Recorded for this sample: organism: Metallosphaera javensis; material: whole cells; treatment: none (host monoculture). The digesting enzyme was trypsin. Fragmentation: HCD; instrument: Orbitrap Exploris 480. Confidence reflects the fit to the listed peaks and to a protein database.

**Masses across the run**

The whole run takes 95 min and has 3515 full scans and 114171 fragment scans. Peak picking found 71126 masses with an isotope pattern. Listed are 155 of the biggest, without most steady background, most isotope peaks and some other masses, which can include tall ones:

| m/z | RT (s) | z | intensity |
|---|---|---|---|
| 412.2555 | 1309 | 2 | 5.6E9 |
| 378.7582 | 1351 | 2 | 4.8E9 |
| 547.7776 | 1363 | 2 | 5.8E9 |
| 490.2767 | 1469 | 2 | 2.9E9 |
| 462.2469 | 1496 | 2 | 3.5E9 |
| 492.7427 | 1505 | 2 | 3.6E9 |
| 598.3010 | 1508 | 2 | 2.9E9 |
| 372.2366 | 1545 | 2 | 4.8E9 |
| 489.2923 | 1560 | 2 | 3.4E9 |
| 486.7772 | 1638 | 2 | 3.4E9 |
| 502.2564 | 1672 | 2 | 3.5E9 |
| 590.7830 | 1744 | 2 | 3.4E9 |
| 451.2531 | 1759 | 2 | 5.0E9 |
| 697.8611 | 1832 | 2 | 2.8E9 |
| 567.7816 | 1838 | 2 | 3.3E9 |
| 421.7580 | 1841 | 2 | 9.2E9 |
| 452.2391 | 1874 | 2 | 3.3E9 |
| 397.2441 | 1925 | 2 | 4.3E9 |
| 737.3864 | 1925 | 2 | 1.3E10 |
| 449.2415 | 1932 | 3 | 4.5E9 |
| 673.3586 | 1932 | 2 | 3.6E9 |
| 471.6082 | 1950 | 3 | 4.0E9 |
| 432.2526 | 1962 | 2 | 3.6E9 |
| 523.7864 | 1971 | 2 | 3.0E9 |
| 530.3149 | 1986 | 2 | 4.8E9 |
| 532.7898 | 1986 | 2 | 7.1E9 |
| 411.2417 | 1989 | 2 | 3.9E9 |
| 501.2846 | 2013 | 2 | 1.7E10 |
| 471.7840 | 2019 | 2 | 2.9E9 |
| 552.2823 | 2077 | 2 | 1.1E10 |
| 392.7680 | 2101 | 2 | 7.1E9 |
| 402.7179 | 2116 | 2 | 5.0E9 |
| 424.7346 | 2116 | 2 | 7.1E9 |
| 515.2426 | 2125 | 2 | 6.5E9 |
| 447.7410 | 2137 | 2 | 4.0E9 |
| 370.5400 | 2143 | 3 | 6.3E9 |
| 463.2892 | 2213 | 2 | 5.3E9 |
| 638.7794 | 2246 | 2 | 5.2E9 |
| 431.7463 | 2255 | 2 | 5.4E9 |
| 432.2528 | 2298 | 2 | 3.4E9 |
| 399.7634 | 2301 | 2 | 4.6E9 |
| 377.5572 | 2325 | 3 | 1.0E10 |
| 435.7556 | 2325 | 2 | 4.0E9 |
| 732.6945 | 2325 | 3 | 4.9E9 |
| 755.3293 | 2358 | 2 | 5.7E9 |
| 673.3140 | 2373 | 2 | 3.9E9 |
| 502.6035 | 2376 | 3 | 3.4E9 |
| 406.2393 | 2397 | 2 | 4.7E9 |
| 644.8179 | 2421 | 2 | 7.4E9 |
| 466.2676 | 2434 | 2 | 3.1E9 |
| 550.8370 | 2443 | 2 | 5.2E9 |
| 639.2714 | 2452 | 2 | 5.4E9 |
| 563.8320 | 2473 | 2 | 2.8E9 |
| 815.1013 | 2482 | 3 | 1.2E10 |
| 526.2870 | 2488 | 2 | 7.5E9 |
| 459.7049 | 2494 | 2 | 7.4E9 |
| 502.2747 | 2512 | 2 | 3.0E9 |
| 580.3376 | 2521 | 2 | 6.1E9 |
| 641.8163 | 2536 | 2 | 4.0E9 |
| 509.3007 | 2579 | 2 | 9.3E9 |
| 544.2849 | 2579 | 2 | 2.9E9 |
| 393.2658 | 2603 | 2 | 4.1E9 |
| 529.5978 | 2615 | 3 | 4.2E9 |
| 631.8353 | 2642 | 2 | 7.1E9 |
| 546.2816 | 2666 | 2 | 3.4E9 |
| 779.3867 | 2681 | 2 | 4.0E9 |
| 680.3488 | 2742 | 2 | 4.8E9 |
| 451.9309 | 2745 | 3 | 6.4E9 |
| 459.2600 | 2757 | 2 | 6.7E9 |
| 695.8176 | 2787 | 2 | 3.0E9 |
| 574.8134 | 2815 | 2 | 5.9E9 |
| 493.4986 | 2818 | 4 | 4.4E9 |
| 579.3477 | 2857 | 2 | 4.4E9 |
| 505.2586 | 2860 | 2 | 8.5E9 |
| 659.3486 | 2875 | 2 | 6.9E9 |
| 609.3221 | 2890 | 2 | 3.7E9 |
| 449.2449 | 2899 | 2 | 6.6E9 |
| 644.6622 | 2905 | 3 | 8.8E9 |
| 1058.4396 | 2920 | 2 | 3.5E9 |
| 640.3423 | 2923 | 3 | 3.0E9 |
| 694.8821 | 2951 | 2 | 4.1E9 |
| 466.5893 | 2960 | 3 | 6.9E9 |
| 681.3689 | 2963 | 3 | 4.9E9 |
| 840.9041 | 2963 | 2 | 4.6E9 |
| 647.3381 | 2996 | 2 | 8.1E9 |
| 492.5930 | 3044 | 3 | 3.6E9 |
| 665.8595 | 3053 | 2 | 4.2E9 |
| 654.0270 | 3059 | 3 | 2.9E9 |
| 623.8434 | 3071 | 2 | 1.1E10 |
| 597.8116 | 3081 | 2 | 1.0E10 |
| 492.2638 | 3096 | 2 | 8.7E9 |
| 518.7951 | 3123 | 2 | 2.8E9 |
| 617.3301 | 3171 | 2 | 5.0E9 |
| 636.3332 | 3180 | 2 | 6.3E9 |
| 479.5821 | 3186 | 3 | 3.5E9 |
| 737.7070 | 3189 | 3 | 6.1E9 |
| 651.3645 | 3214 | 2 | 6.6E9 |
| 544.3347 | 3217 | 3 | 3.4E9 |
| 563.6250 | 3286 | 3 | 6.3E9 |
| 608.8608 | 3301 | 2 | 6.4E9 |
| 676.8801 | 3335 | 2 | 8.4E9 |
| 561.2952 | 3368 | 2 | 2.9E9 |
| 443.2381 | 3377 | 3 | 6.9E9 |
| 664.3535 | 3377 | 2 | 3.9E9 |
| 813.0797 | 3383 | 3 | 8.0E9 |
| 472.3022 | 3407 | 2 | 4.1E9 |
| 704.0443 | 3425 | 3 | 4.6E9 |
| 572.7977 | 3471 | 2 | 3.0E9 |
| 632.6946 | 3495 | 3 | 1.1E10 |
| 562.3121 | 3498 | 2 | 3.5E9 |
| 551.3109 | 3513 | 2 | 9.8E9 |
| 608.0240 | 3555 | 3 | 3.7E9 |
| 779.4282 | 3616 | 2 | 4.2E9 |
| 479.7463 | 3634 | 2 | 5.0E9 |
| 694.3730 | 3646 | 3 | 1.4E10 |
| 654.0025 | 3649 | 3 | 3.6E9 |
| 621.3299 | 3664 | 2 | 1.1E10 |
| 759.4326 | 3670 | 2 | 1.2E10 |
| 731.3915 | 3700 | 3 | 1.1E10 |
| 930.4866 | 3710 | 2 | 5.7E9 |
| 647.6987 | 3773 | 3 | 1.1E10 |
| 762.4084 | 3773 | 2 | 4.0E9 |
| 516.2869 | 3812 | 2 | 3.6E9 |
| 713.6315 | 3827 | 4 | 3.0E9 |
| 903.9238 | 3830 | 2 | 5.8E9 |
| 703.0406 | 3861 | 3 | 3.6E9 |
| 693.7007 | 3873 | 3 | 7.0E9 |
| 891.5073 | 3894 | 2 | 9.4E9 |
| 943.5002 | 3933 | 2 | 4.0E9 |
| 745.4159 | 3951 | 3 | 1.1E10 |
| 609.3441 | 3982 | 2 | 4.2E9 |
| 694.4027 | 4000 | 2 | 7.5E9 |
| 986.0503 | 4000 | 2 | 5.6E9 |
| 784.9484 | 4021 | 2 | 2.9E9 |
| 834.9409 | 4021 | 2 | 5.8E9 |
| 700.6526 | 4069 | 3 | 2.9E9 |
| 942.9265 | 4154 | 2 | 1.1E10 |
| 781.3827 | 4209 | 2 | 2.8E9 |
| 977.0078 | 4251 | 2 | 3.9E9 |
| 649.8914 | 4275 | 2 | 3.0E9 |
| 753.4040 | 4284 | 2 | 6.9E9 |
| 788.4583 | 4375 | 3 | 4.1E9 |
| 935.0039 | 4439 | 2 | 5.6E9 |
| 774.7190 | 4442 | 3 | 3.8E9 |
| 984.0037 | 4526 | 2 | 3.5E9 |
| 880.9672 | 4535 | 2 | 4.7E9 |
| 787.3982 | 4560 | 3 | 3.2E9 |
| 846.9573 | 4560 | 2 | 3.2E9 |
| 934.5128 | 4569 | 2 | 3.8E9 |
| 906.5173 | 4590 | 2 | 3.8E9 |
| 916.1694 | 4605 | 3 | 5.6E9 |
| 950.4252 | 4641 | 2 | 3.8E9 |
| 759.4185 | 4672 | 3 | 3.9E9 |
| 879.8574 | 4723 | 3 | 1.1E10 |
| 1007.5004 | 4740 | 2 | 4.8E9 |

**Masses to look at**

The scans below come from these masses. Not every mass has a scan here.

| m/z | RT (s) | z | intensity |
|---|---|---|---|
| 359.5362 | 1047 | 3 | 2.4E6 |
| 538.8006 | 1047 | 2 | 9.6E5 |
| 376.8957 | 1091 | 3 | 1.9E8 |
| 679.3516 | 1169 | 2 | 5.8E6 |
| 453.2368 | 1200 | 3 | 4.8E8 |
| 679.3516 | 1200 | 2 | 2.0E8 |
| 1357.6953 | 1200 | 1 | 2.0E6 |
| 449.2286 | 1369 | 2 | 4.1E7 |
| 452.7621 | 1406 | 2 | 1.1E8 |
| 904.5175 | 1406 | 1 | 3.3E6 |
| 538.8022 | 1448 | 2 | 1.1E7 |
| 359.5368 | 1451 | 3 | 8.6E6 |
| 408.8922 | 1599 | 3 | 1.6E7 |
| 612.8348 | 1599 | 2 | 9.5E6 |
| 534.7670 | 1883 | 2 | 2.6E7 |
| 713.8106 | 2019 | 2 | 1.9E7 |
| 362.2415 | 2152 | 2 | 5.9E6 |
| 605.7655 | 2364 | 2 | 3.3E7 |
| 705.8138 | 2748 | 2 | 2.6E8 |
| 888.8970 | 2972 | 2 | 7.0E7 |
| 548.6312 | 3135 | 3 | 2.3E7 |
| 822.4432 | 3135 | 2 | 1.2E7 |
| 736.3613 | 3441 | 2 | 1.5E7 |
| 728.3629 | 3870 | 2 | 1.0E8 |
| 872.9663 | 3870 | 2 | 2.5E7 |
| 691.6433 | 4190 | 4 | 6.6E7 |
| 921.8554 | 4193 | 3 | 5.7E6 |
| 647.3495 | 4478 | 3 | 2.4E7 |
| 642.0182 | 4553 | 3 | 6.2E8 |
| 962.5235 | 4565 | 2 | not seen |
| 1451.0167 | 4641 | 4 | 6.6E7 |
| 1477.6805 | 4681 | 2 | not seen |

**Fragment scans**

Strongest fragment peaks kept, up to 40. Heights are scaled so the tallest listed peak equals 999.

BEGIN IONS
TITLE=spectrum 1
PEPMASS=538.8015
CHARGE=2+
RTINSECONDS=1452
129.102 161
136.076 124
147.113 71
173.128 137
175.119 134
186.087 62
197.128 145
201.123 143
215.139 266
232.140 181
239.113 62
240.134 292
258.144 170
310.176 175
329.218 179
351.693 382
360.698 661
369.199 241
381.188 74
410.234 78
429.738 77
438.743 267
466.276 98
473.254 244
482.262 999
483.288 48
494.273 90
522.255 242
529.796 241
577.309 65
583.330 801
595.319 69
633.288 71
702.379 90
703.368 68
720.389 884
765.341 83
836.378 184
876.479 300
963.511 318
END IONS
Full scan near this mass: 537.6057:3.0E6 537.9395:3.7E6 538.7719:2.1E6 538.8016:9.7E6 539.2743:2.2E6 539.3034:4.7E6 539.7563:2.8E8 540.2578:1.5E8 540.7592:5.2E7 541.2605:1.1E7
Putative IDs: {"ISGVHTLHGR": "firm"}
Fragment matches: 173.128 is a2; 175.119 is y1; 197.128 is int TL-H2O; 201.123 is b2; 215.139 is int TL; 232.140 is y2; 239.113 is int HT; 240.134 is b3-H2O; 258.144 is b3; 351.693 is y6-H2O++; 360.698 is y6++; 369.199 is y3; 381.188 is int SGVH; 410.234 is y7++; 429.738 is y8-H2O++; 438.743 is y8++; 466.276 is a5; 473.254 is y9-H2O++; 482.262 is y9++; 494.273 is b5; 529.796 is precursor-H2O++; 577.309 is b6-H2O; 583.330 is y5; 595.319 is b6; 702.379 is y6-H2O; 703.368 is y6-NH3; 720.389 is y6; 876.479 is y8; 963.511 is y9

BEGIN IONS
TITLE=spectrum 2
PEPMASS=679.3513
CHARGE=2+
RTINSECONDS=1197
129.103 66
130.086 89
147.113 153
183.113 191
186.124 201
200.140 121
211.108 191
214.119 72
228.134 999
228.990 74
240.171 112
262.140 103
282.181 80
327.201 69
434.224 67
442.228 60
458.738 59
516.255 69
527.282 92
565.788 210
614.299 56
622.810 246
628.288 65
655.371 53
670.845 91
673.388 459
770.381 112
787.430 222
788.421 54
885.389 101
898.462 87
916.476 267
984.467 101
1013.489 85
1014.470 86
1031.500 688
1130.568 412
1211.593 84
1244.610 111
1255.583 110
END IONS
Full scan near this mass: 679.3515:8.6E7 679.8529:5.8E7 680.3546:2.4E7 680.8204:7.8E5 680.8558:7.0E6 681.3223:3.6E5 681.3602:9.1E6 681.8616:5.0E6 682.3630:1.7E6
Putative IDs: {"LNVDENPK[Methyl]TADK": "good"}
Fragment matches: 129.103 is y1-H2O; 130.086 is y1-NH3; 147.113 is y1; 186.124 is int NV-CO; 200.140 is a2; 211.108 is b2-NH3; 214.119 is int NV; 228.134 is b2; 240.171 is int PK[Methyl]; 262.140 is y2; 327.201 is b3; 434.224 is y4; 442.228 is b4; 458.738 is y8++; 516.255 is y9++; 527.282 is int PK[Methyl]TAD; 565.788 is y10++; 614.299 is y11-NH3++; 622.810 is y11++; 655.371 is y6-H2O; 673.388 is y6; 787.430 is y7; 898.462 is y8-H2O; 916.476 is y8; 1013.489 is y9-H2O; 1014.470 is y9-NH3; 1031.500 is y9; 1130.568 is y10; 1211.593 is b11; 1244.610 is y11

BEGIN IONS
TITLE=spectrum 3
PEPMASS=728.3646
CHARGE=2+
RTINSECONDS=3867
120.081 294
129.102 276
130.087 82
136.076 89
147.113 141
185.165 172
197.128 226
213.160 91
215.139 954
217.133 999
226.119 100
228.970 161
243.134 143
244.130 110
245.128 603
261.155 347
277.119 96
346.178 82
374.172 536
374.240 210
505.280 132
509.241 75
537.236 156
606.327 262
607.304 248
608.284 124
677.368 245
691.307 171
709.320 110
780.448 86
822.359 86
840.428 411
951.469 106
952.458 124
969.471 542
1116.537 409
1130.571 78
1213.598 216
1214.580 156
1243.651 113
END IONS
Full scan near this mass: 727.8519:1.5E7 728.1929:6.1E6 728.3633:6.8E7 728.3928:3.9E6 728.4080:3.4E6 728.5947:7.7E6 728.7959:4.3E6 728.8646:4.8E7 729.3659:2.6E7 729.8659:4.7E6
Putative IDs: {"ELPFEYATMLNK": "firm"}
Fragment matches: 120.081 is immonium F; 129.102 is y1-H2O; 130.087 is y1-NH3; 136.076 is immonium Y; 147.113 is y1; 215.139 is a2; 217.133 is int PF-CO; 243.134 is b2; 244.130 is y2-NH3; 245.128 is int PF; 261.155 is y2; 277.119 is int FE; 346.178 is int TML; 374.172 is int PFE; 374.240 is y3; 505.280 is y4; 537.236 is int PFEY; 606.327 is y5; 607.304 is y10++; 677.368 is y6; 709.320 is int PFEYAT; 840.428 is y7; 951.469 is y8-H2O; 969.471 is y8; 1116.537 is y9; 1213.598 is y10

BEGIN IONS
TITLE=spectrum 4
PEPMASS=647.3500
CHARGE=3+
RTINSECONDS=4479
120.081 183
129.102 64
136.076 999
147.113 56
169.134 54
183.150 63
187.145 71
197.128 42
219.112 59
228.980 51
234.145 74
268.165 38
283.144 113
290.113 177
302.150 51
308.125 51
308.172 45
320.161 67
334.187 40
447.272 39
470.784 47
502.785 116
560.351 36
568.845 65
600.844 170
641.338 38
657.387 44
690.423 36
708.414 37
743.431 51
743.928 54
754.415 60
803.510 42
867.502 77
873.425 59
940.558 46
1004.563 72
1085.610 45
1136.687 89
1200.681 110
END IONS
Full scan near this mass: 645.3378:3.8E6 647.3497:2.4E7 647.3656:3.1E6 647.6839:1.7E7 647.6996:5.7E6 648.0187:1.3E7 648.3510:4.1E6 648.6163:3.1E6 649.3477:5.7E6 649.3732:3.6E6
Putative IDs: {"GSYFATLPVHLIFM[Oxidation]LSK": "firm"}
Fragment matches: 120.081 is immonium F; 129.102 is y1-H2O; 136.076 is immonium Y; 147.113 is y1; 169.134 is int PV-CO; 197.128 is int PV; 219.112 is int FA; 234.145 is y2; 290.113 is b3-H2O; 302.150 is int FAT-H2O; 308.125 is b3; 320.161 is int FAT; 334.187 is int PVH; 447.272 is int LPVH; 470.784 is y8-CH4SO++; 502.785 is y8++; 568.845 is y10-CH4SO++; 600.844 is y10++; 641.338 is y5; 657.387 is y11++; 690.423 is y6-CH4SO; 743.431 is y13++; 743.928 is y13++ M+1; 754.415 is y6; 867.502 is y7; 940.558 is y8-CH4SO; 1004.563 is y8; 1085.610 is y9-H2O; 1136.687 is y10-CH4SO; 1200.681 is y10

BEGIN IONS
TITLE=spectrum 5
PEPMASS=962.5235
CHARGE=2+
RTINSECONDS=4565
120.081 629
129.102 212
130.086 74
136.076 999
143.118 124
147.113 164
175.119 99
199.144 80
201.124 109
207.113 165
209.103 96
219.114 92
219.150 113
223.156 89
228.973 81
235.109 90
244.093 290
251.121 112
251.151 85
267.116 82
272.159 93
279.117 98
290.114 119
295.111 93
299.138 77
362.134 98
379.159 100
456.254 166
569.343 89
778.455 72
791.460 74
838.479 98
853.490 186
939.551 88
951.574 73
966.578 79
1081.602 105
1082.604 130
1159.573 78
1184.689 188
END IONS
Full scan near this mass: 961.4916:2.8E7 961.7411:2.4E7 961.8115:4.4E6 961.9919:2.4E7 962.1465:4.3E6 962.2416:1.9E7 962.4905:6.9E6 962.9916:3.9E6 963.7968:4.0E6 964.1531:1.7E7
Putative IDs: {"GSYFATLPVHLIFMLSK": "tentative"}
Fragment matches: 120.081 is immonium F; 129.102 is y1-H2O; 130.086 is y1-NH3; 136.076 is immonium Y; 147.113 is y1; 290.114 is b3-H2O; 1184.689 is y10

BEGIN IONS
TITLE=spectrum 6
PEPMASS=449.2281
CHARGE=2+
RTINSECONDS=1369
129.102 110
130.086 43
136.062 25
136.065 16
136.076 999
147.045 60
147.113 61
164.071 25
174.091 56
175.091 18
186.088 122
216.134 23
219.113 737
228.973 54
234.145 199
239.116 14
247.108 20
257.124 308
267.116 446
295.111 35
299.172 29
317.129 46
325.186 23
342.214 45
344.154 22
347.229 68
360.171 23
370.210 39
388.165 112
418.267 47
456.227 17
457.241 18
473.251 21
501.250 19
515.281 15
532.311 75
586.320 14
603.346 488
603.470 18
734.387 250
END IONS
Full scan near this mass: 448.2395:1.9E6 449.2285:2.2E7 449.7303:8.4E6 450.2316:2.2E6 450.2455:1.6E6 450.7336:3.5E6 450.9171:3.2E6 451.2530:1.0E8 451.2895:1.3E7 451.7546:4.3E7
Putative IDs: {"YMANAISK": "firm"}
Fragment matches: 129.102 is y1-H2O; 130.086 is y1-NH3; 136.076 is immonium Y; 147.113 is y1; 186.088 is int AN; 216.134 is y2-H2O; 234.145 is y2; 257.124 is int ANA; 267.116 is a2; 295.111 is b2; 299.172 is int NAI; 317.129 is int MAN; 347.229 is y3; 370.210 is int ANAI; 388.165 is int MANA; 418.267 is y4; 515.281 is y5-NH3; 532.311 is y5; 586.320 is y6-NH3; 603.346 is y6; 734.387 is y7

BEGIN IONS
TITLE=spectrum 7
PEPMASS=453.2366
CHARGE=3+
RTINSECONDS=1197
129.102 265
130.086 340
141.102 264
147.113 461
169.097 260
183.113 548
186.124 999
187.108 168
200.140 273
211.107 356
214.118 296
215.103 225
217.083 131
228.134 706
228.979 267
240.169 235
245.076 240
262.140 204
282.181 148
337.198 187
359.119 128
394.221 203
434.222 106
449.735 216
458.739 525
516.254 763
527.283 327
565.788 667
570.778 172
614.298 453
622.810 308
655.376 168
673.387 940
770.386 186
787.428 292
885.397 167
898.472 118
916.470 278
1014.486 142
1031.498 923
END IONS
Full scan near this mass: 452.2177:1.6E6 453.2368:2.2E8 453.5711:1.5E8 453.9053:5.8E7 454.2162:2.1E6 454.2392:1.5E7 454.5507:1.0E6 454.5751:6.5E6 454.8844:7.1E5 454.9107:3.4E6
Same neutral mass as scan 2, in a different charge state and at about the same time. Recurring here: scan 2's y6, y7, y8, y8++, y9, y9++, y10++ and y11++.
Putative IDs: {"LNVDENPK[Methyl]TADK": "good"}
Fragment matches: 129.102 is y1-H2O; 130.086 is y1-NH3; 147.113 is y1; 186.124 is int NV-CO; 187.108 is int VD-CO; 200.140 is a2; 211.107 is b2-NH3; 214.118 is int NV; 215.103 is int VD; 217.083 is int DE-CO; 228.134 is b2; 240.169 is int PK[Methyl]; 245.076 is int DE; 262.140 is y2; 337.198 is y6++; 359.119 is int DEN; 394.221 is y7++; 434.222 is y4; 449.735 is y8-H2O++; 458.739 is y8++; 516.254 is y9++; 527.283 is int PK[Methyl]TAD; 565.788 is y10++; 614.298 is y11-NH3++; 622.810 is y11++; 655.376 is y6-H2O; 673.387 is y6; 787.428 is y7; 898.472 is y8-H2O; 916.470 is y8; 1014.486 is y9-NH3; 1031.498 is y9

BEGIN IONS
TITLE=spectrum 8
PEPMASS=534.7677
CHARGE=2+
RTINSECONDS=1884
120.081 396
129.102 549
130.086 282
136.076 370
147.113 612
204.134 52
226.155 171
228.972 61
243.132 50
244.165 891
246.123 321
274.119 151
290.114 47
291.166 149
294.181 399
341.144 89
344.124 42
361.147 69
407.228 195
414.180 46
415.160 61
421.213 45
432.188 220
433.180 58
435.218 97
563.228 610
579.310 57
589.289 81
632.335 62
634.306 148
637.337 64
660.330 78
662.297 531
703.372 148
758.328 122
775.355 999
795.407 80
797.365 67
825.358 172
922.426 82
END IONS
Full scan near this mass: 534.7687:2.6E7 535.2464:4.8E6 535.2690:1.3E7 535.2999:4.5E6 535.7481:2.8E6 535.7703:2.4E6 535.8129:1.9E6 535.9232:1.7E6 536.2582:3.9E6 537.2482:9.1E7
Putative IDs: {"RMFPGADFK": "firm"}
Fragment matches: 120.081 is immonium F; 129.102 is y1-H2O; 130.086 is y1-NH3; 147.113 is y1; 294.181 is y2; 341.144 is int PGAD; 435.218 is b3; 589.289 is b5; 632.335 is a6; 660.330 is b6; 758.328 is b7-NH3; 775.355 is b7; 922.426 is b8

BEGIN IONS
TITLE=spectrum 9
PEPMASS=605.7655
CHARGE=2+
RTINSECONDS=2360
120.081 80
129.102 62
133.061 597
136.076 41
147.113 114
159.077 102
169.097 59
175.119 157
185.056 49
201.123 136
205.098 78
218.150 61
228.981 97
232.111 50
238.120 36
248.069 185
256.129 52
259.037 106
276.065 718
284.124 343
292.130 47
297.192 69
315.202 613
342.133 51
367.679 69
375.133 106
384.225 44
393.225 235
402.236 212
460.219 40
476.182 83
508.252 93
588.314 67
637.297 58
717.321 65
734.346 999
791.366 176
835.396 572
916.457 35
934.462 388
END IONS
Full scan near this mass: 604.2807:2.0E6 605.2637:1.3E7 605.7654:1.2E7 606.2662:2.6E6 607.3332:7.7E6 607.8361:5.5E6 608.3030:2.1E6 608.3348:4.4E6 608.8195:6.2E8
Putative IDs: {"DC[Carbamidomethyl]VTPEDFAR isolated at M+1": "firm"}
Fragment matches: 120.081 is immonium F; 175.119 is y1; 201.123 is int VT; 248.069 is a2; 276.065 is b2; 342.133 is int PED; 367.679 is y6++; 375.133 is b3; 393.225 is y3; 476.182 is b4; 508.252 is y4; 637.297 is y5; 717.321 is y6-NH3; 734.346 is y6; 835.396 is y7; 916.457 is y8-H2O; 934.462 is y8

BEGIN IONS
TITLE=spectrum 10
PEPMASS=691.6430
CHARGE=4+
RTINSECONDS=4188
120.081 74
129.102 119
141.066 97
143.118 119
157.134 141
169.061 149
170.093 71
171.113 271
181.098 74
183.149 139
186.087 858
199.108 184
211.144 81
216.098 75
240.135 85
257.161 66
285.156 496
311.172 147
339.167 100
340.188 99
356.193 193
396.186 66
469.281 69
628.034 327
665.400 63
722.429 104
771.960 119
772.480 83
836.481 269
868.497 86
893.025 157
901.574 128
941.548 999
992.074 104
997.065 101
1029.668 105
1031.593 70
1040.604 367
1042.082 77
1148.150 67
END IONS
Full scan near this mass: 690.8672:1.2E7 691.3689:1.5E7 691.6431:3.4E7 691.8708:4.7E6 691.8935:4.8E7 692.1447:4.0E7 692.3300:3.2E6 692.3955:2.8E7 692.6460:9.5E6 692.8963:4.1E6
Putative IDs: {"ANVALGGTPTPLEVDDALKETVLK[Methyl]AVK": "tentative", "ANVALGGTPTPLEVDDALKE[Methyl]TVLKAVK": "speculative", "ANVALGGTPTPLEVDDALKETVLKAVK[Methyl]": "speculative"}
Fragment matches (top candidate): 129.102 is y1-H2O; 143.118 is int VA-CO; 169.061 is b2-NH3; 171.113 is int VA; 181.098 is int TP-H2O; 183.149 is int PL-CO; 186.087 is b2; 199.108 is int TP; 211.144 is int PL; 216.098 is int GGT; 257.161 is a3; 285.156 is b3; 339.167 is b4-NH3; 340.188 is int PLE; 356.193 is b4; 469.281 is b5; 628.034 is y17+++; 722.429 is y13++; 771.960 is y14++; 836.481 is y15++; 893.025 is y16++; 901.574 is y8; 941.548 is y17++; 992.074 is y18++; 1029.668 is y9; 1031.593 is y19-H2O++; 1040.604 is y19++; 1148.150 is y22++

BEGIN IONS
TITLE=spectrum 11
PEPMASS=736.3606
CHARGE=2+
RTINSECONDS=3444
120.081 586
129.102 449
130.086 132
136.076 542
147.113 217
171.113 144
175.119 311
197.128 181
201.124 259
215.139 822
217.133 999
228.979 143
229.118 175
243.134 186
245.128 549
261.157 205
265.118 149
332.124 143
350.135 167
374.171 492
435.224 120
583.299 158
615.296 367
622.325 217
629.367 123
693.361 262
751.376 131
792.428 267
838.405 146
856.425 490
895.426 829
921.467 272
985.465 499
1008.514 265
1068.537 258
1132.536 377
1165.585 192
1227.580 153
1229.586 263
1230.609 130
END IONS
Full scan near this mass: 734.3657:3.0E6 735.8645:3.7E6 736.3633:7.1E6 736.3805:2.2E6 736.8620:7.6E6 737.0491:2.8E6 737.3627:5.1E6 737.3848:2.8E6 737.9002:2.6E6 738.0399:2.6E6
Against scan 3, this peptide measures about 15.99 Da heavier. Shared peaks include that scan's b2, y1 and y2. Shifted by that mass: that scan's y5 to 622.325, y6 to 693.361, y7 to 856.425, y8 to 985.465, y9 to 1132.536.
Putative IDs: {"ELPFEYATM[Oxidation]LNK": "firm"}
Fragment matches: 120.081 is immonium F; 129.102 is y1-H2O; 130.086 is y1-NH3; 136.076 is immonium Y; 147.113 is y1; 215.139 is a2; 217.133 is int PF-CO; 243.134 is b2; 245.128 is int PF; 261.157 is y2; 374.171 is int PFE; 583.299 is y10-CH4SO++; 615.296 is y10++; 622.325 is y5; 693.361 is y6; 792.428 is y7-CH4SO; 838.405 is y7-H2O; 856.425 is y7; 921.467 is y8-CH4SO; 985.465 is y8; 1068.537 is y9-CH4SO; 1132.536 is y9; 1165.585 is y10-CH4SO; 1229.586 is y10

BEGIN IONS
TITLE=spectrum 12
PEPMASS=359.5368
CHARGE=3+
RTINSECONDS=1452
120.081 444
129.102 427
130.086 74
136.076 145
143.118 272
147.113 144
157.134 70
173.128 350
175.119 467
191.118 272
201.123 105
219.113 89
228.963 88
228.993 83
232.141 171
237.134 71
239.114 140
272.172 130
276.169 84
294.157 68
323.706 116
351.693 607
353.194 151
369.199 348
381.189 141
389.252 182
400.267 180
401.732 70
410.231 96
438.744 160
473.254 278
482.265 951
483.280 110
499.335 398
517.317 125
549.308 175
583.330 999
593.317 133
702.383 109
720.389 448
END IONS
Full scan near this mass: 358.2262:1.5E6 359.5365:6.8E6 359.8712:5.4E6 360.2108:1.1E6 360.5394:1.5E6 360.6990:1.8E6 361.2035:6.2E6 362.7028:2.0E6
Same neutral mass as scan 1, in a different charge state and at about the same time. Shared peaks include scan 1's y1, y2, y3, y5, y6, y7++, y8++ and y9++.
Putative IDs: {"ISGVHTLHGR": "firm"}
Fragment matches: 173.128 is a2; 175.119 is y1; 201.123 is b2; 232.141 is y2; 237.134 is int VH; 239.114 is int HT; 294.157 is int GVH; 351.693 is y6-H2O++; 369.199 is y3; 381.189 is int SGVH; 410.231 is y7++; 438.744 is y8++; 473.254 is y9-H2O++; 482.265 is y9++; 583.330 is y5; 702.383 is y6-H2O; 720.389 is y6

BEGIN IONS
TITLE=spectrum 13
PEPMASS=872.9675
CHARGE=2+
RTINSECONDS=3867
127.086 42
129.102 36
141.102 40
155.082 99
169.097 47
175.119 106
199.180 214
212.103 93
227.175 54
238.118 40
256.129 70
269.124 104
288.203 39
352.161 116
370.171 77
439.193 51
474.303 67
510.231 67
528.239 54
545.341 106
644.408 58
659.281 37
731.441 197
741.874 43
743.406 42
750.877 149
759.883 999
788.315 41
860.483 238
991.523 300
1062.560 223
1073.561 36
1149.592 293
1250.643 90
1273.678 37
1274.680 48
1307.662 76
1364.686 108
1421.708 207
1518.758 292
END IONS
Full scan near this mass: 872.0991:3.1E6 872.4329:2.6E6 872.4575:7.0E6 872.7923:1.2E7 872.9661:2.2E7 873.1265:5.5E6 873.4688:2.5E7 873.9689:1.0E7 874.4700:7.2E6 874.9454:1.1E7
Putative IDs: {"IIPGGGTSAMESVASVLR": "firm"}
Fragment matches: 127.086 is int PG-CO; 155.082 is int PG; 175.119 is y1; 199.180 is a2; 212.103 is int PGG; 227.175 is b2; 269.124 is int PGGG; 288.203 is y2; 370.171 is int PGGGT; 474.303 is y4; 545.341 is y5; 644.408 is y6; 731.441 is y7; 750.877 is y16-H2O++; 759.883 is y16++; 860.483 is y8; 991.523 is y9; 1062.560 is y10; 1149.592 is y11; 1250.643 is y12; 1307.662 is y13; 1364.686 is y14; 1421.708 is y15; 1518.758 is y16

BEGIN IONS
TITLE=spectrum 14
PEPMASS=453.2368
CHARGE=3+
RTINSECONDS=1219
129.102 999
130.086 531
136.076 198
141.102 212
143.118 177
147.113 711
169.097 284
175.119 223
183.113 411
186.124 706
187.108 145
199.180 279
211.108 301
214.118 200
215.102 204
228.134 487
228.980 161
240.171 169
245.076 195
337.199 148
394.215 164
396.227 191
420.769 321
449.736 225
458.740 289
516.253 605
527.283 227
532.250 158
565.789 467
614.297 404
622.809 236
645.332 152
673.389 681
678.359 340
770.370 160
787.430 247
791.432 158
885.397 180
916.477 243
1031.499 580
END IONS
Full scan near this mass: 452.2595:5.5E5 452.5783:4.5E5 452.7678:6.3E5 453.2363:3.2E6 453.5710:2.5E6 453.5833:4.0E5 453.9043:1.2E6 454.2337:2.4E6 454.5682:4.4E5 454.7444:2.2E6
The same neutral mass as scan 2, in a different charge state and at about the same time. The peaks in common include that scan's y6, y7, y8, y8++, y9, y9++, y10++ and y11++.
Putative IDs: {"LNVDENPK[Methyl]TADK": "tentative", "LNVDENPKTAD[Methyl]K": "speculative"}
Fragment matches (top candidate): 129.102 is y1-H2O; 130.086 is y1-NH3; 147.113 is y1; 186.124 is int NV-CO; 187.108 is int VD-CO; 211.108 is b2-NH3; 214.118 is int NV; 215.102 is int VD; 228.134 is b2; 240.171 is int PK[Methyl]; 245.076 is int DE; 337.199 is y6++; 394.215 is y7++; 449.736 is y8-H2O++; 458.740 is y8++; 516.253 is y9++; 527.283 is int PK[Methyl]TAD; 565.789 is y10++; 614.297 is y11-NH3++; 622.809 is y11++; 673.389 is y6; 787.430 is y7; 916.477 is y8; 1031.499 is y9

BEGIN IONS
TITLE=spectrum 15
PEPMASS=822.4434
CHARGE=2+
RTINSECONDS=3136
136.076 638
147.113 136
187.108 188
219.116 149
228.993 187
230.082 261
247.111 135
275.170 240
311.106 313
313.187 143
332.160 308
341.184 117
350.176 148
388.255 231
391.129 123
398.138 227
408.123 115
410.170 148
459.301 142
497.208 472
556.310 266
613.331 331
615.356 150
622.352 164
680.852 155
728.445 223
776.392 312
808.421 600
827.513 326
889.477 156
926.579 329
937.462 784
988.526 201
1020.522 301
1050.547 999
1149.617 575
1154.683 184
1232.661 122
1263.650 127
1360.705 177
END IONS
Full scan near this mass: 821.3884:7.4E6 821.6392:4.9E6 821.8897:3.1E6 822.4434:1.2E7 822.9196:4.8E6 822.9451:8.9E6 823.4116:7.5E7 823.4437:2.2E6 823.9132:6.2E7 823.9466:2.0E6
Putative IDs: {"DVSGMDIVVISAGKPR": "good"}
Fragment matches: 187.108 is a2; 615.356 is y6; 728.445 is y7; 827.513 is y8; 926.579 is y9; 1154.683 is y11

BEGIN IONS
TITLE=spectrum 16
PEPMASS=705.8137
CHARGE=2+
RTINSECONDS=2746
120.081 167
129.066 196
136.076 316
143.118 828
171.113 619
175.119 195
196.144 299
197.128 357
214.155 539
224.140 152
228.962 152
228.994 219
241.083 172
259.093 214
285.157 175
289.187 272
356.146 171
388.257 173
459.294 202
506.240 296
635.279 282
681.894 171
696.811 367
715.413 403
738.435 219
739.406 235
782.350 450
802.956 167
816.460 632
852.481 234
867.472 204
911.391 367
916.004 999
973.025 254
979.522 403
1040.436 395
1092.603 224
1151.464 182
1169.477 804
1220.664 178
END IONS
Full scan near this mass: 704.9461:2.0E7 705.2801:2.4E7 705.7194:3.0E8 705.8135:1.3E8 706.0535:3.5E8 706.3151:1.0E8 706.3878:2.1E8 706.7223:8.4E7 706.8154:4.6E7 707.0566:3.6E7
Putative IDs: {"QIEEEFEAMER": "firm"}
Fragment matches: 120.081 is immonium F; 175.119 is y1; 214.155 is a2; 224.140 is b2-H2O; 506.240 is y4; 635.279 is y5; 696.811 is precursor-H2O++; 782.350 is y6; 911.391 is y7; 1040.436 is y8; 1151.464 is y9-H2O; 1169.477 is y9

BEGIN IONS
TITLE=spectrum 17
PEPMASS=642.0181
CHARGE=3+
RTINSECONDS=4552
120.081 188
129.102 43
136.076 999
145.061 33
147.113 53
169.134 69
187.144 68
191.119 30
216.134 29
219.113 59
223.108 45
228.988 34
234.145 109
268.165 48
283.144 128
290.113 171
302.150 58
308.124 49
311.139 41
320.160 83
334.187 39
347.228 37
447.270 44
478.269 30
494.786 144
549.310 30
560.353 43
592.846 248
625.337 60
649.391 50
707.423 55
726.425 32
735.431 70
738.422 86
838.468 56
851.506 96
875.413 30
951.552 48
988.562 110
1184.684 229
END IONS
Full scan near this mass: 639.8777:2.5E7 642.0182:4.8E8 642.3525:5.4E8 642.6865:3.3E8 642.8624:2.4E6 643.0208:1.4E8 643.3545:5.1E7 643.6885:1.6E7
Against scan 4, the neutral mass is about 16.00 Da lighter. Recurring here: that scan's b3, y1 and y2. Moved by the same mass, divided by the ion's charge: that scan's y5 to 625.337, y6 to 738.422, y7 to 851.506, y8 to 988.562, y8++ to 494.786.
Putative IDs: {"GSYFATLPVHLIFMLSK": "firm"}
Fragment matches: 120.081 is immonium F; 129.102 is y1-H2O; 136.076 is immonium Y; 145.061 is b2; 147.113 is y1; 191.119 is int FA-CO; 216.134 is y2-H2O; 219.113 is int FA; 234.145 is y2; 283.144 is int YF-CO; 290.113 is b3-H2O; 302.150 is int FAT-H2O; 308.124 is b3; 311.139 is int YF; 320.160 is int FAT; 334.187 is int PVH; 347.228 is y3; 447.270 is int LPVH; 478.269 is y4; 494.786 is y8++; 560.353 is int PVHLI; 592.846 is y10++; 625.337 is y5; 649.391 is y11++; 707.423 is int PVHLIF; 726.425 is y13-H2O++; 735.431 is y13++; 738.422 is y6; 851.506 is y7; 988.562 is y8; 1184.684 is y10

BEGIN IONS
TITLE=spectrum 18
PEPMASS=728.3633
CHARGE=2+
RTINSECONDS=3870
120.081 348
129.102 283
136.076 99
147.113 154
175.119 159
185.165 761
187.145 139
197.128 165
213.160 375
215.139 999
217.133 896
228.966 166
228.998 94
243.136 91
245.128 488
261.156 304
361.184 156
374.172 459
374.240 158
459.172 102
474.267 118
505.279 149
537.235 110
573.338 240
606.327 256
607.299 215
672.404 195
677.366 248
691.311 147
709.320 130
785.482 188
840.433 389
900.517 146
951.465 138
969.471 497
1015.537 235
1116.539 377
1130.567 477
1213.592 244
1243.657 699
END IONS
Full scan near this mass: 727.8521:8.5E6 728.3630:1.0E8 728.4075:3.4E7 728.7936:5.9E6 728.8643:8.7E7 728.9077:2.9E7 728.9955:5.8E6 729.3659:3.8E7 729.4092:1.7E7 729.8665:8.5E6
Same precursor as scan 3 and at about the same time. Shared peaks include scan 3's y4, y5, y6, y7, y8, y9, y10 and y10++.
Putative IDs: {"ELPFEYATMLNK": "firm"}
Fragment matches: 120.081 is immonium F; 129.102 is y1-H2O; 136.076 is immonium Y; 147.113 is y1; 215.139 is a2; 217.133 is int PF-CO; 243.136 is b2; 245.128 is int PF; 261.156 is y2; 374.172 is int PFE; 374.240 is y3; 505.279 is y4; 537.235 is int PFEY; 606.327 is y5; 607.299 is y10++; 677.366 is y6; 709.320 is int PFEYAT; 840.433 is y7; 969.471 is y8; 1116.539 is y9; 1213.592 is y10
Likely co-fragmented peptide: VILDDDLVVIGER (2+, m/z 728.41): 175.119 is y1; 213.160 is b2; 361.184 is y3; 474.267 is y4; 573.338 is y5; 672.404 is y6; 900.517 is y8; 1015.537 is y9; 1130.567 is y10; 1243.657 is y11

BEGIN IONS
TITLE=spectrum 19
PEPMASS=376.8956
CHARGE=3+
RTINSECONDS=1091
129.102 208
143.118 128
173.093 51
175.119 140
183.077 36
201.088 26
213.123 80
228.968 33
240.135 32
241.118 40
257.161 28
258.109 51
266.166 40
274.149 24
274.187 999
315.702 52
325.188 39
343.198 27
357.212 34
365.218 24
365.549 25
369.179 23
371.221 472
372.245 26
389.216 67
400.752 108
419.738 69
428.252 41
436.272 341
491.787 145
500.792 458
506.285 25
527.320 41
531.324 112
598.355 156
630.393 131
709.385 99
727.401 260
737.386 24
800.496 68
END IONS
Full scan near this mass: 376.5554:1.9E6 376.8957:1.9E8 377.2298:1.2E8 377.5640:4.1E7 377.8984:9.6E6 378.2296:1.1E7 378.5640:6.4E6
Putative IDs: {"KLQEVVKER": "tentative"}
Fragment matches: 175.119 is y1; 257.161 is y4-H2O++; 266.166 is y4++; 315.702 is y5++; 357.212 is int VKE; 371.221 is precursor-NH3+++; 491.787 is y8-H2O++; 500.792 is y8++; 531.324 is y4; 598.355 is b5; 630.393 is y5

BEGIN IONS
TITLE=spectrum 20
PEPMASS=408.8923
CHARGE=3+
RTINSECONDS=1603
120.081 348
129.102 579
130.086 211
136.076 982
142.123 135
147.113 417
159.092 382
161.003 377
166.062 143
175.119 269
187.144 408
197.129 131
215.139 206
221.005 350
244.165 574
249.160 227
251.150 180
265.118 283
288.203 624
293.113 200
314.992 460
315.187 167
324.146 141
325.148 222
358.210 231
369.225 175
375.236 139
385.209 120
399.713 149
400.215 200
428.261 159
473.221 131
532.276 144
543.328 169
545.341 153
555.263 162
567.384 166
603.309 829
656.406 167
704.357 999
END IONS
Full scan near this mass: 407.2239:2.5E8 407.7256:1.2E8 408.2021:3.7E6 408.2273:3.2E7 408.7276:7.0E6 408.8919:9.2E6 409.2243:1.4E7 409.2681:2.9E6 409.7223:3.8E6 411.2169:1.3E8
Putative IDs: {"LYEYLGKPNK": "good"}
Fragment matches: 129.102 is y1-H2O; 130.086 is y1-NH3; 136.076 is immonium Y; 147.113 is y1; 249.160 is a2; 358.210 is y3; 543.328 is y5; 656.406 is y6

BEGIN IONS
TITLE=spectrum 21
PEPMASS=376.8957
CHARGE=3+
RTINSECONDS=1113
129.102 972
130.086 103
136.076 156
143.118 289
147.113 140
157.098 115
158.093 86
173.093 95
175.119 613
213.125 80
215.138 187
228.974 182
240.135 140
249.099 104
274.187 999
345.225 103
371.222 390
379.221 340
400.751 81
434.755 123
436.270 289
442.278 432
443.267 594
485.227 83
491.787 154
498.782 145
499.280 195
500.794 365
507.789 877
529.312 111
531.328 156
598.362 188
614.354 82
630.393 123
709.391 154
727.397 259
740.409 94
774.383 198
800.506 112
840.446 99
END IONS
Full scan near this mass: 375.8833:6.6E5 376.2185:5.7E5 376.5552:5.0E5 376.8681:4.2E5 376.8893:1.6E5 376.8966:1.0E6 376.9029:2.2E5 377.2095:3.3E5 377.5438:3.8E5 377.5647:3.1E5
Putative IDs: {"KLQEVVKER": "fair"}
Fragment matches: 158.093 is y1-NH3; 175.119 is y1; 371.222 is precursor-NH3+++; 491.787 is y8-H2O++; 499.280 is b4; 500.794 is y8++; 531.328 is y4; 598.362 is b5; 630.393 is y5

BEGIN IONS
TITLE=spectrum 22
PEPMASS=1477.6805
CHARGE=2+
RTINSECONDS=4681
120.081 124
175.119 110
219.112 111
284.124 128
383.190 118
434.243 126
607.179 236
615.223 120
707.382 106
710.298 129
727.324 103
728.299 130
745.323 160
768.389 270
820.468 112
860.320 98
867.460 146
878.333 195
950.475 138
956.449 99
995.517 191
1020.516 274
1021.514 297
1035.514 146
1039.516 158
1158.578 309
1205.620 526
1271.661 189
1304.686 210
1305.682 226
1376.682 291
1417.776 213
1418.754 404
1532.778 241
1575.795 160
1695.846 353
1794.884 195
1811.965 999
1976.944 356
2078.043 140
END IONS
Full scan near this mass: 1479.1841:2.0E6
Putative IDs: {"TAVC[Carbamidomethyl]EWEVPSMQDLANVASQMGITWK isolated at M+3": "tentative"}
Fragment matches: 434.243 is y3; 950.475 is y8; 1021.514 is y9; 1305.682 is y12; 1418.754 is y13; 1976.944 is y18

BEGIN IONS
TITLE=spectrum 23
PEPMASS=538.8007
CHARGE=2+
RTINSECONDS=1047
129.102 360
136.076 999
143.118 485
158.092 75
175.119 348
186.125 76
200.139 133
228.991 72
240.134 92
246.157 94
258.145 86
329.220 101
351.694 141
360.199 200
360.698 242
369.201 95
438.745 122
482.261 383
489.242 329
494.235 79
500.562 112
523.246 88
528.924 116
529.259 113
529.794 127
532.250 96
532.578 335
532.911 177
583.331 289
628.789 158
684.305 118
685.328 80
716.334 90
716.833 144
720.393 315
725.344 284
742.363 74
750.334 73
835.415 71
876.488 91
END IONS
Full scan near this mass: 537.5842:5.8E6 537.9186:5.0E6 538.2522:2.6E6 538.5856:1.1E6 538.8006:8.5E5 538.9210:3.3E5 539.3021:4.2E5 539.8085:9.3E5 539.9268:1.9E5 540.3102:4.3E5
Same precursor as scan 1, but 7 min earlier. Recurring here: that scan's y1, y3, y5, y6, y6++, y8, y8++ and y9++.
Putative IDs: {"ISGVHTLHGR": "firm"}
Fragment matches: 158.092 is y1-NH3; 175.119 is y1; 240.134 is b3-H2O; 258.145 is b3; 351.694 is y6-H2O++; 360.698 is y6++; 369.201 is y3; 438.745 is y8++; 482.261 is y9++; 529.794 is precursor-H2O++; 583.331 is y5; 720.393 is y6; 876.488 is y8

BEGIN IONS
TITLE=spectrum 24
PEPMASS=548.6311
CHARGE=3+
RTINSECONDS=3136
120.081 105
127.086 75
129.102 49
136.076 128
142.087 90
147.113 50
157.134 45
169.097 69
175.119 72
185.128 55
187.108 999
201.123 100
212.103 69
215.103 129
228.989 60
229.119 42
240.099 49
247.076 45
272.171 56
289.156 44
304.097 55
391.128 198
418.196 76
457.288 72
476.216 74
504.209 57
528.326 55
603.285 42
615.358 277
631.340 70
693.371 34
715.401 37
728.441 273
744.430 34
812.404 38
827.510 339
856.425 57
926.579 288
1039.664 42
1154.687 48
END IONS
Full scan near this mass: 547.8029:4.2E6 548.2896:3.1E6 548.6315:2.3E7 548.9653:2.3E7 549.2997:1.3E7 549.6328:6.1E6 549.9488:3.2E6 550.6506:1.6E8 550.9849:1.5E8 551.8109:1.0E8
Same neutral mass as scan 15, in a different charge state and at about the same time. Recurring here: that scan's y6, y7, y8, y9 and y11.
Putative IDs: {"DVSGMDIVVISAGKPR": "firm"}
Fragment matches: 175.119 is y1; 187.108 is a2; 201.123 is int IS; 215.103 is b2; 229.119 is int DI; 247.076 is int MD; 272.171 is y2; 304.097 is int GMD; 391.128 is int SGMD; 457.288 is y4; 528.326 is y5; 615.358 is y6; 715.401 is y14++; 728.441 is y7; 827.510 is y8; 926.579 is y9; 1039.664 is y10; 1154.687 is y11

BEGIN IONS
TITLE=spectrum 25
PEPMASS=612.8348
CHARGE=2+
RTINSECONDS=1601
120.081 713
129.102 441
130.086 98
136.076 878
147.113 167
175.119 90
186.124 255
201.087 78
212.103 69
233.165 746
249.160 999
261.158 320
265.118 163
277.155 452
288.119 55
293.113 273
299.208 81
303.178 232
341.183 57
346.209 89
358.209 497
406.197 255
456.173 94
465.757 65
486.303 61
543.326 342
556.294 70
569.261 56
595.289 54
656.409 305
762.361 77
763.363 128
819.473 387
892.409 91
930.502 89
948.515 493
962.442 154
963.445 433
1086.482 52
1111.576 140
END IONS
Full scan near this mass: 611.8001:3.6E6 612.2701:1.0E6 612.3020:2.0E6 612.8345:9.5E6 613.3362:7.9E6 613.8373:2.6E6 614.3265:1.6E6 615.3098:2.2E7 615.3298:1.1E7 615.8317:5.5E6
The same neutral mass as scan 20, at another charge and at about the same time. The peaks in common include that scan's y1, y3, y5 and y6.
Putative IDs: {"LYEYLGKPNK": "firm"}
Fragment matches: 129.102 is y1-H2O; 130.086 is y1-NH3; 136.076 is immonium Y; 147.113 is y1; 186.124 is int GK; 212.103 is int PN; 249.160 is a2; 261.158 is y2; 265.118 is int YE-CO; 277.155 is b2; 293.113 is int YE; 299.208 is int LGK; 341.183 is y3-NH3; 358.209 is y3; 406.197 is b3; 465.757 is y8-H2O++; 486.303 is y4; 543.326 is y5; 556.294 is y9++; 569.261 is b4; 656.409 is y6; 819.473 is y7; 930.502 is y8-H2O; 948.515 is y8; 1111.576 is y9

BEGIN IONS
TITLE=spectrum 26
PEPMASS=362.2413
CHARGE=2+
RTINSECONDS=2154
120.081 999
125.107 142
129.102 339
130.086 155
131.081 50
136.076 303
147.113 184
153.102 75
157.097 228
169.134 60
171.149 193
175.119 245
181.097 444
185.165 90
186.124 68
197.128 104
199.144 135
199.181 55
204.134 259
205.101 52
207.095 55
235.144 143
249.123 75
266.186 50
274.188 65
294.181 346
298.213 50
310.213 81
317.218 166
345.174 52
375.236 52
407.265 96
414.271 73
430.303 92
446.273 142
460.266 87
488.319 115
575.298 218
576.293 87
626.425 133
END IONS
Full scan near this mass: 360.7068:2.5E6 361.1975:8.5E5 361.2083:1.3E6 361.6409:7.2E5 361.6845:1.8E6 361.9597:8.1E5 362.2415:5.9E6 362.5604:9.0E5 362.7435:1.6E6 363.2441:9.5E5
Putative IDs: {"IVPPGLK": "good"}
Fragment matches: 129.102 is y1-H2O; 130.086 is y1-NH3; 147.113 is y1; 185.165 is a2; 310.213 is b3; 317.218 is y3; 407.265 is b4; 414.271 is y4; 446.273 is b5-H2O

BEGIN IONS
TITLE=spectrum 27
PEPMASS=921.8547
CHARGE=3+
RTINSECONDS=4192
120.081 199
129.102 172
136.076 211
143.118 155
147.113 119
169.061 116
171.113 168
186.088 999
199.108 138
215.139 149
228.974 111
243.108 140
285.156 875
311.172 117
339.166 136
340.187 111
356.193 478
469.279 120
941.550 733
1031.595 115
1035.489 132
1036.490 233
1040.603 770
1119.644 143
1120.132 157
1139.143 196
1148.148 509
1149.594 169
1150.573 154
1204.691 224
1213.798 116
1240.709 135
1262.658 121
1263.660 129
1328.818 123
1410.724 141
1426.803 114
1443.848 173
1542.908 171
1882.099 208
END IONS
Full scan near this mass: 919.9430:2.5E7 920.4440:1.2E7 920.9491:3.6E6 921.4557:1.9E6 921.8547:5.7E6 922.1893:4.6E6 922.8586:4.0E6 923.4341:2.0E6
Putative IDs: {"ANVALGGTPTPLEVDDALKETVLK[Methyl]AVK": "speculative", "ANVALGGTPTPLEVDDALK[Methyl]ETVLKAVK": "speculative", "ANVALGGTPTPLEVDDALKE[Methyl]TVLKAVK": "speculative"}
Fragment matches (top candidate): 129.102 is y1-H2O; 143.118 is int VA-CO; 147.113 is y1; 169.061 is b2-NH3; 171.113 is int VA; 186.088 is b2; 199.108 is int TP; 285.156 is b3; 339.166 is b4-NH3; 340.187 is int PLE; 356.193 is b4; 469.279 is b5; 941.550 is y17++; 1031.595 is y19-H2O++; 1040.603 is y19++; 1119.644 is y21++; 1139.143 is y22-H2O++; 1148.148 is y22++; 1204.691 is y23++; 1213.798 is y11; 1328.818 is y12; 1426.803 is y13-NH3; 1443.848 is y13; 1542.908 is y14; 1882.099 is y17

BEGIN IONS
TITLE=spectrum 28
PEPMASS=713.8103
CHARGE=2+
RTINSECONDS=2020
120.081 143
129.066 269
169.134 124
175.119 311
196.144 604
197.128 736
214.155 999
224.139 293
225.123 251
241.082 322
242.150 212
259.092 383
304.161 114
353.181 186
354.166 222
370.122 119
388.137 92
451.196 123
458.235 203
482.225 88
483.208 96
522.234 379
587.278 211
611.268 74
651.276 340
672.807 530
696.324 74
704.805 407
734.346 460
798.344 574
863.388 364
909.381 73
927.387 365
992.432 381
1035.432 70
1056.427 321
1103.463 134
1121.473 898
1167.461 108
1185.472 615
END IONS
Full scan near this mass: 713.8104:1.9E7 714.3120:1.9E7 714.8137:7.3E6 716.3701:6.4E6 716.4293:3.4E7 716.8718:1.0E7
Against scan 16, this peptide measures about 15.99 Da heavier. Recurring here: scan 16's y1. Moved by the same mass: that scan's y4 to 522.234, y5 to 651.276, y6 to 798.344, y7 to 927.387, y8 to 1056.427.
Putative IDs: {"QIEEEFEAM[Oxidation]ER": "firm"}
Fragment matches: 120.081 is immonium F; 175.119 is y1; 214.155 is a2; 224.139 is b2-H2O; 225.123 is b2-NH3; 241.082 is int EE-H2O; 242.150 is b2; 259.092 is int EE; 304.161 is y2; 353.181 is b3-H2O; 354.166 is b3-NH3; 370.122 is int EEE-H2O; 388.137 is int EEE; 451.196 is y3; 458.235 is y4-CH4SO; 482.225 is b4-H2O; 483.208 is b4-NH3; 522.234 is y4; 587.278 is y5-CH4SO; 611.268 is b5-H2O; 651.276 is y5; 704.805 is precursor-H2O++; 734.346 is y6-CH4SO; 798.344 is y6; 863.388 is y7-CH4SO; 909.381 is y7-H2O; 927.387 is y7; 992.432 is y8-CH4SO; 1056.427 is y8; 1121.473 is y9-CH4SO; 1167.461 is y9-H2O; 1185.472 is y9

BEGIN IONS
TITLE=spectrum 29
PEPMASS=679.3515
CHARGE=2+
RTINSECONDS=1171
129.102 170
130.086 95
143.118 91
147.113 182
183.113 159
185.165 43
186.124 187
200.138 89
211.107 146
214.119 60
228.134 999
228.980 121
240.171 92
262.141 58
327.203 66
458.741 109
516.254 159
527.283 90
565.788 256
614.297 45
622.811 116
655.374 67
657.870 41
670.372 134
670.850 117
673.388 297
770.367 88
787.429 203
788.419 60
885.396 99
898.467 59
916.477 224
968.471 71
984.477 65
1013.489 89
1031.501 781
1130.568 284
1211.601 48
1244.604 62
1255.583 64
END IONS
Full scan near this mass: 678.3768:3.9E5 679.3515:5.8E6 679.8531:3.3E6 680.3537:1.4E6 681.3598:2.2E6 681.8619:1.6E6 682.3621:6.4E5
The same precursor as scan 2 and at about the same time. Recurring here: scan 2's y8, y8++, y9, y9++, y10, y10++, y11 and y11++.
Putative IDs: {"LNVDENPK[Methyl]TADK": "fair"}
Fragment matches: 129.102 is y1-H2O; 130.086 is y1-NH3; 147.113 is y1; 186.124 is int NV-CO; 200.138 is a2; 211.107 is b2-NH3; 214.119 is int NV; 228.134 is b2; 240.171 is int PK[Methyl]; 262.141 is y2; 327.203 is b3; 458.741 is y8++; 516.254 is y9++; 527.283 is int PK[Methyl]TAD; 565.788 is y10++; 614.297 is y11-NH3++; 622.811 is y11++; 655.374 is y6-H2O; 673.388 is y6; 787.429 is y7; 898.467 is y8-H2O; 916.477 is y8; 1013.489 is y9-H2O; 1031.501 is y9; 1130.568 is y10; 1211.601 is b11; 1244.604 is y11

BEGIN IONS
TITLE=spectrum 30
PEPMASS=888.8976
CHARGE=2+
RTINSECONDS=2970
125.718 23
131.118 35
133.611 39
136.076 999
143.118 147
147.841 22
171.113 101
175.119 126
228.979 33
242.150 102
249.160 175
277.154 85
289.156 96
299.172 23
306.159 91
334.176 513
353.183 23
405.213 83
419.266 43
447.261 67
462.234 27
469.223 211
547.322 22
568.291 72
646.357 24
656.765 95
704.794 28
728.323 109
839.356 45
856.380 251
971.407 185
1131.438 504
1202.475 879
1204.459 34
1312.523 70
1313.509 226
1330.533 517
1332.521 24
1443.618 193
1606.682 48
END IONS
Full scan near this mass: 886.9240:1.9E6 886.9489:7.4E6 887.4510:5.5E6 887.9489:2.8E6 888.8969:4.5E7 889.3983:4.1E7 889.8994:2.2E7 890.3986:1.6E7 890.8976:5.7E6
Putative IDs: {"GIYLQAC[Carbamidomethyl]DQC[Carbamidomethyl]VYMR": "firm"}
Fragment matches: 136.076 is immonium Y; 143.118 is a2; 171.113 is b2; 175.119 is y1; 242.150 is int LQ; 249.160 is int IY-CO; 277.154 is int IY; 306.159 is y2; 334.176 is b3; 405.213 is int YLQ; 419.266 is a4; 447.261 is b4; 469.223 is y3; 568.291 is y4; 646.357 is b6; 656.765 is y10-H2O++; 728.323 is y5; 839.356 is y6-NH3; 856.380 is y6; 971.407 is y7; 1131.438 is y8; 1202.475 is y9; 1312.523 is y10-H2O; 1313.509 is y10-NH3; 1330.533 is y10; 1443.618 is y11; 1606.682 is y12

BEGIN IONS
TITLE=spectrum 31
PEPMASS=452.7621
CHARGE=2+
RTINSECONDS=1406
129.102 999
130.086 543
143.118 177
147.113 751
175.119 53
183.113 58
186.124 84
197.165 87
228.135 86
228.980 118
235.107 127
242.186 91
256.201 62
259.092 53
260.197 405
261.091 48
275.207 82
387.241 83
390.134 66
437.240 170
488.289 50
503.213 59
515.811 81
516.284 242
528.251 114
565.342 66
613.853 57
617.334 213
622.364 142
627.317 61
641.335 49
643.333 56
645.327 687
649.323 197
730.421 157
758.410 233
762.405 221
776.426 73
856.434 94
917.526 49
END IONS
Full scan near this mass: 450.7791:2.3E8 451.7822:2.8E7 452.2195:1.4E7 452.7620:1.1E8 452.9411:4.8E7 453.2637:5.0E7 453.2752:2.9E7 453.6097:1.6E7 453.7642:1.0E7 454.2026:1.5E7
Putative IDs: {"K[Methyl]LMEELK": "good"}
Fragment matches: 129.102 is y1-H2O; 130.086 is y1-NH3; 147.113 is y1; 242.186 is y2-H2O; 256.201 is b2; 259.092 is int EE; 260.197 is y2; 261.091 is int ME; 387.241 is b3; 390.134 is int MEE; 488.289 is a4; 503.213 is int LMEE; 516.284 is b4; 617.334 is a5; 627.317 is b5-H2O; 645.327 is b5; 649.323 is y5; 730.421 is a6; 758.410 is b6; 762.405 is y6

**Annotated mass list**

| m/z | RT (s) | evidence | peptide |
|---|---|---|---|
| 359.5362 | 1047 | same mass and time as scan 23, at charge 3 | ISGVHTLHGR |
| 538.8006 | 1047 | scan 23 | ISGVHTLHGR |
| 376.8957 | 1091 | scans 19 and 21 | KLQEVVKER (uncertain) |
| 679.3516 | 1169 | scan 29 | LNVDENPK[Methyl]TADK (uncertain) |
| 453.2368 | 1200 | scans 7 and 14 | LNVDENPK[Methyl]TADK |
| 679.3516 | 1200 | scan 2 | LNVDENPK[Methyl]TADK |
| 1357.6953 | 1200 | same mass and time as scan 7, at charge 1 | LNVDENPK[Methyl]TADK |
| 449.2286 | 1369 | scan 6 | YMANAISK |
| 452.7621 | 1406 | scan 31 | K[Methyl]LMEELK |
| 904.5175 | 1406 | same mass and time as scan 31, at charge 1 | K[Methyl]LMEELK |
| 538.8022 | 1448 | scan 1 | ISGVHTLHGR |
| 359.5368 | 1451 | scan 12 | ISGVHTLHGR |
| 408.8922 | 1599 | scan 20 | LYEYLGKPNK |
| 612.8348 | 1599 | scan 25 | LYEYLGKPNK |
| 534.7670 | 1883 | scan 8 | RMFPGADFK |
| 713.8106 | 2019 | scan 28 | QIEEEFEAM[Oxidation]ER |
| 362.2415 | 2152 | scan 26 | IVPPGLK |
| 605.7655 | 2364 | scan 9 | DC[Carbamidomethyl]VTPEDFAR isolated at M+1 |
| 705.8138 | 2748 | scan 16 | QIEEEFEAMER |
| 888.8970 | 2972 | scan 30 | GIYLQAC[Carbamidomethyl]DQC[Carbamidomethyl]VYMR |
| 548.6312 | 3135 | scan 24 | DVSGMDIVVISAGKPR |
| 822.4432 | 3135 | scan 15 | DVSGMDIVVISAGKPR |
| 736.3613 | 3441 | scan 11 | ELPFEYATM[Oxidation]LNK |
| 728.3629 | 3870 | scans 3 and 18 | ELPFEYATMLNK |
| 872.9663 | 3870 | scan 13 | IIPGGGTSAMESVASVLR |
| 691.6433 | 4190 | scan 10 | ANVALGGTPTPLEVDDALKETVLK[Methyl]AVK (uncertain) |
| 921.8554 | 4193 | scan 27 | ANVALGGTPTPLEVDDALKETVLK[Methyl]AVK (only a guess) |
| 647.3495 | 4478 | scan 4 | GSYFATLPVHLIFM[Oxidation]LSK |
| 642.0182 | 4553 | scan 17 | GSYFATLPVHLIFMLSK |
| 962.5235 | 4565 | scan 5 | GSYFATLPVHLIFMLSK (uncertain) |
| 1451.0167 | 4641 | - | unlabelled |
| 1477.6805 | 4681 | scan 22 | TAVC[Carbamidomethyl]EWEVPSMQDLANVASQMGITWK isolated at M+3 (uncertain) |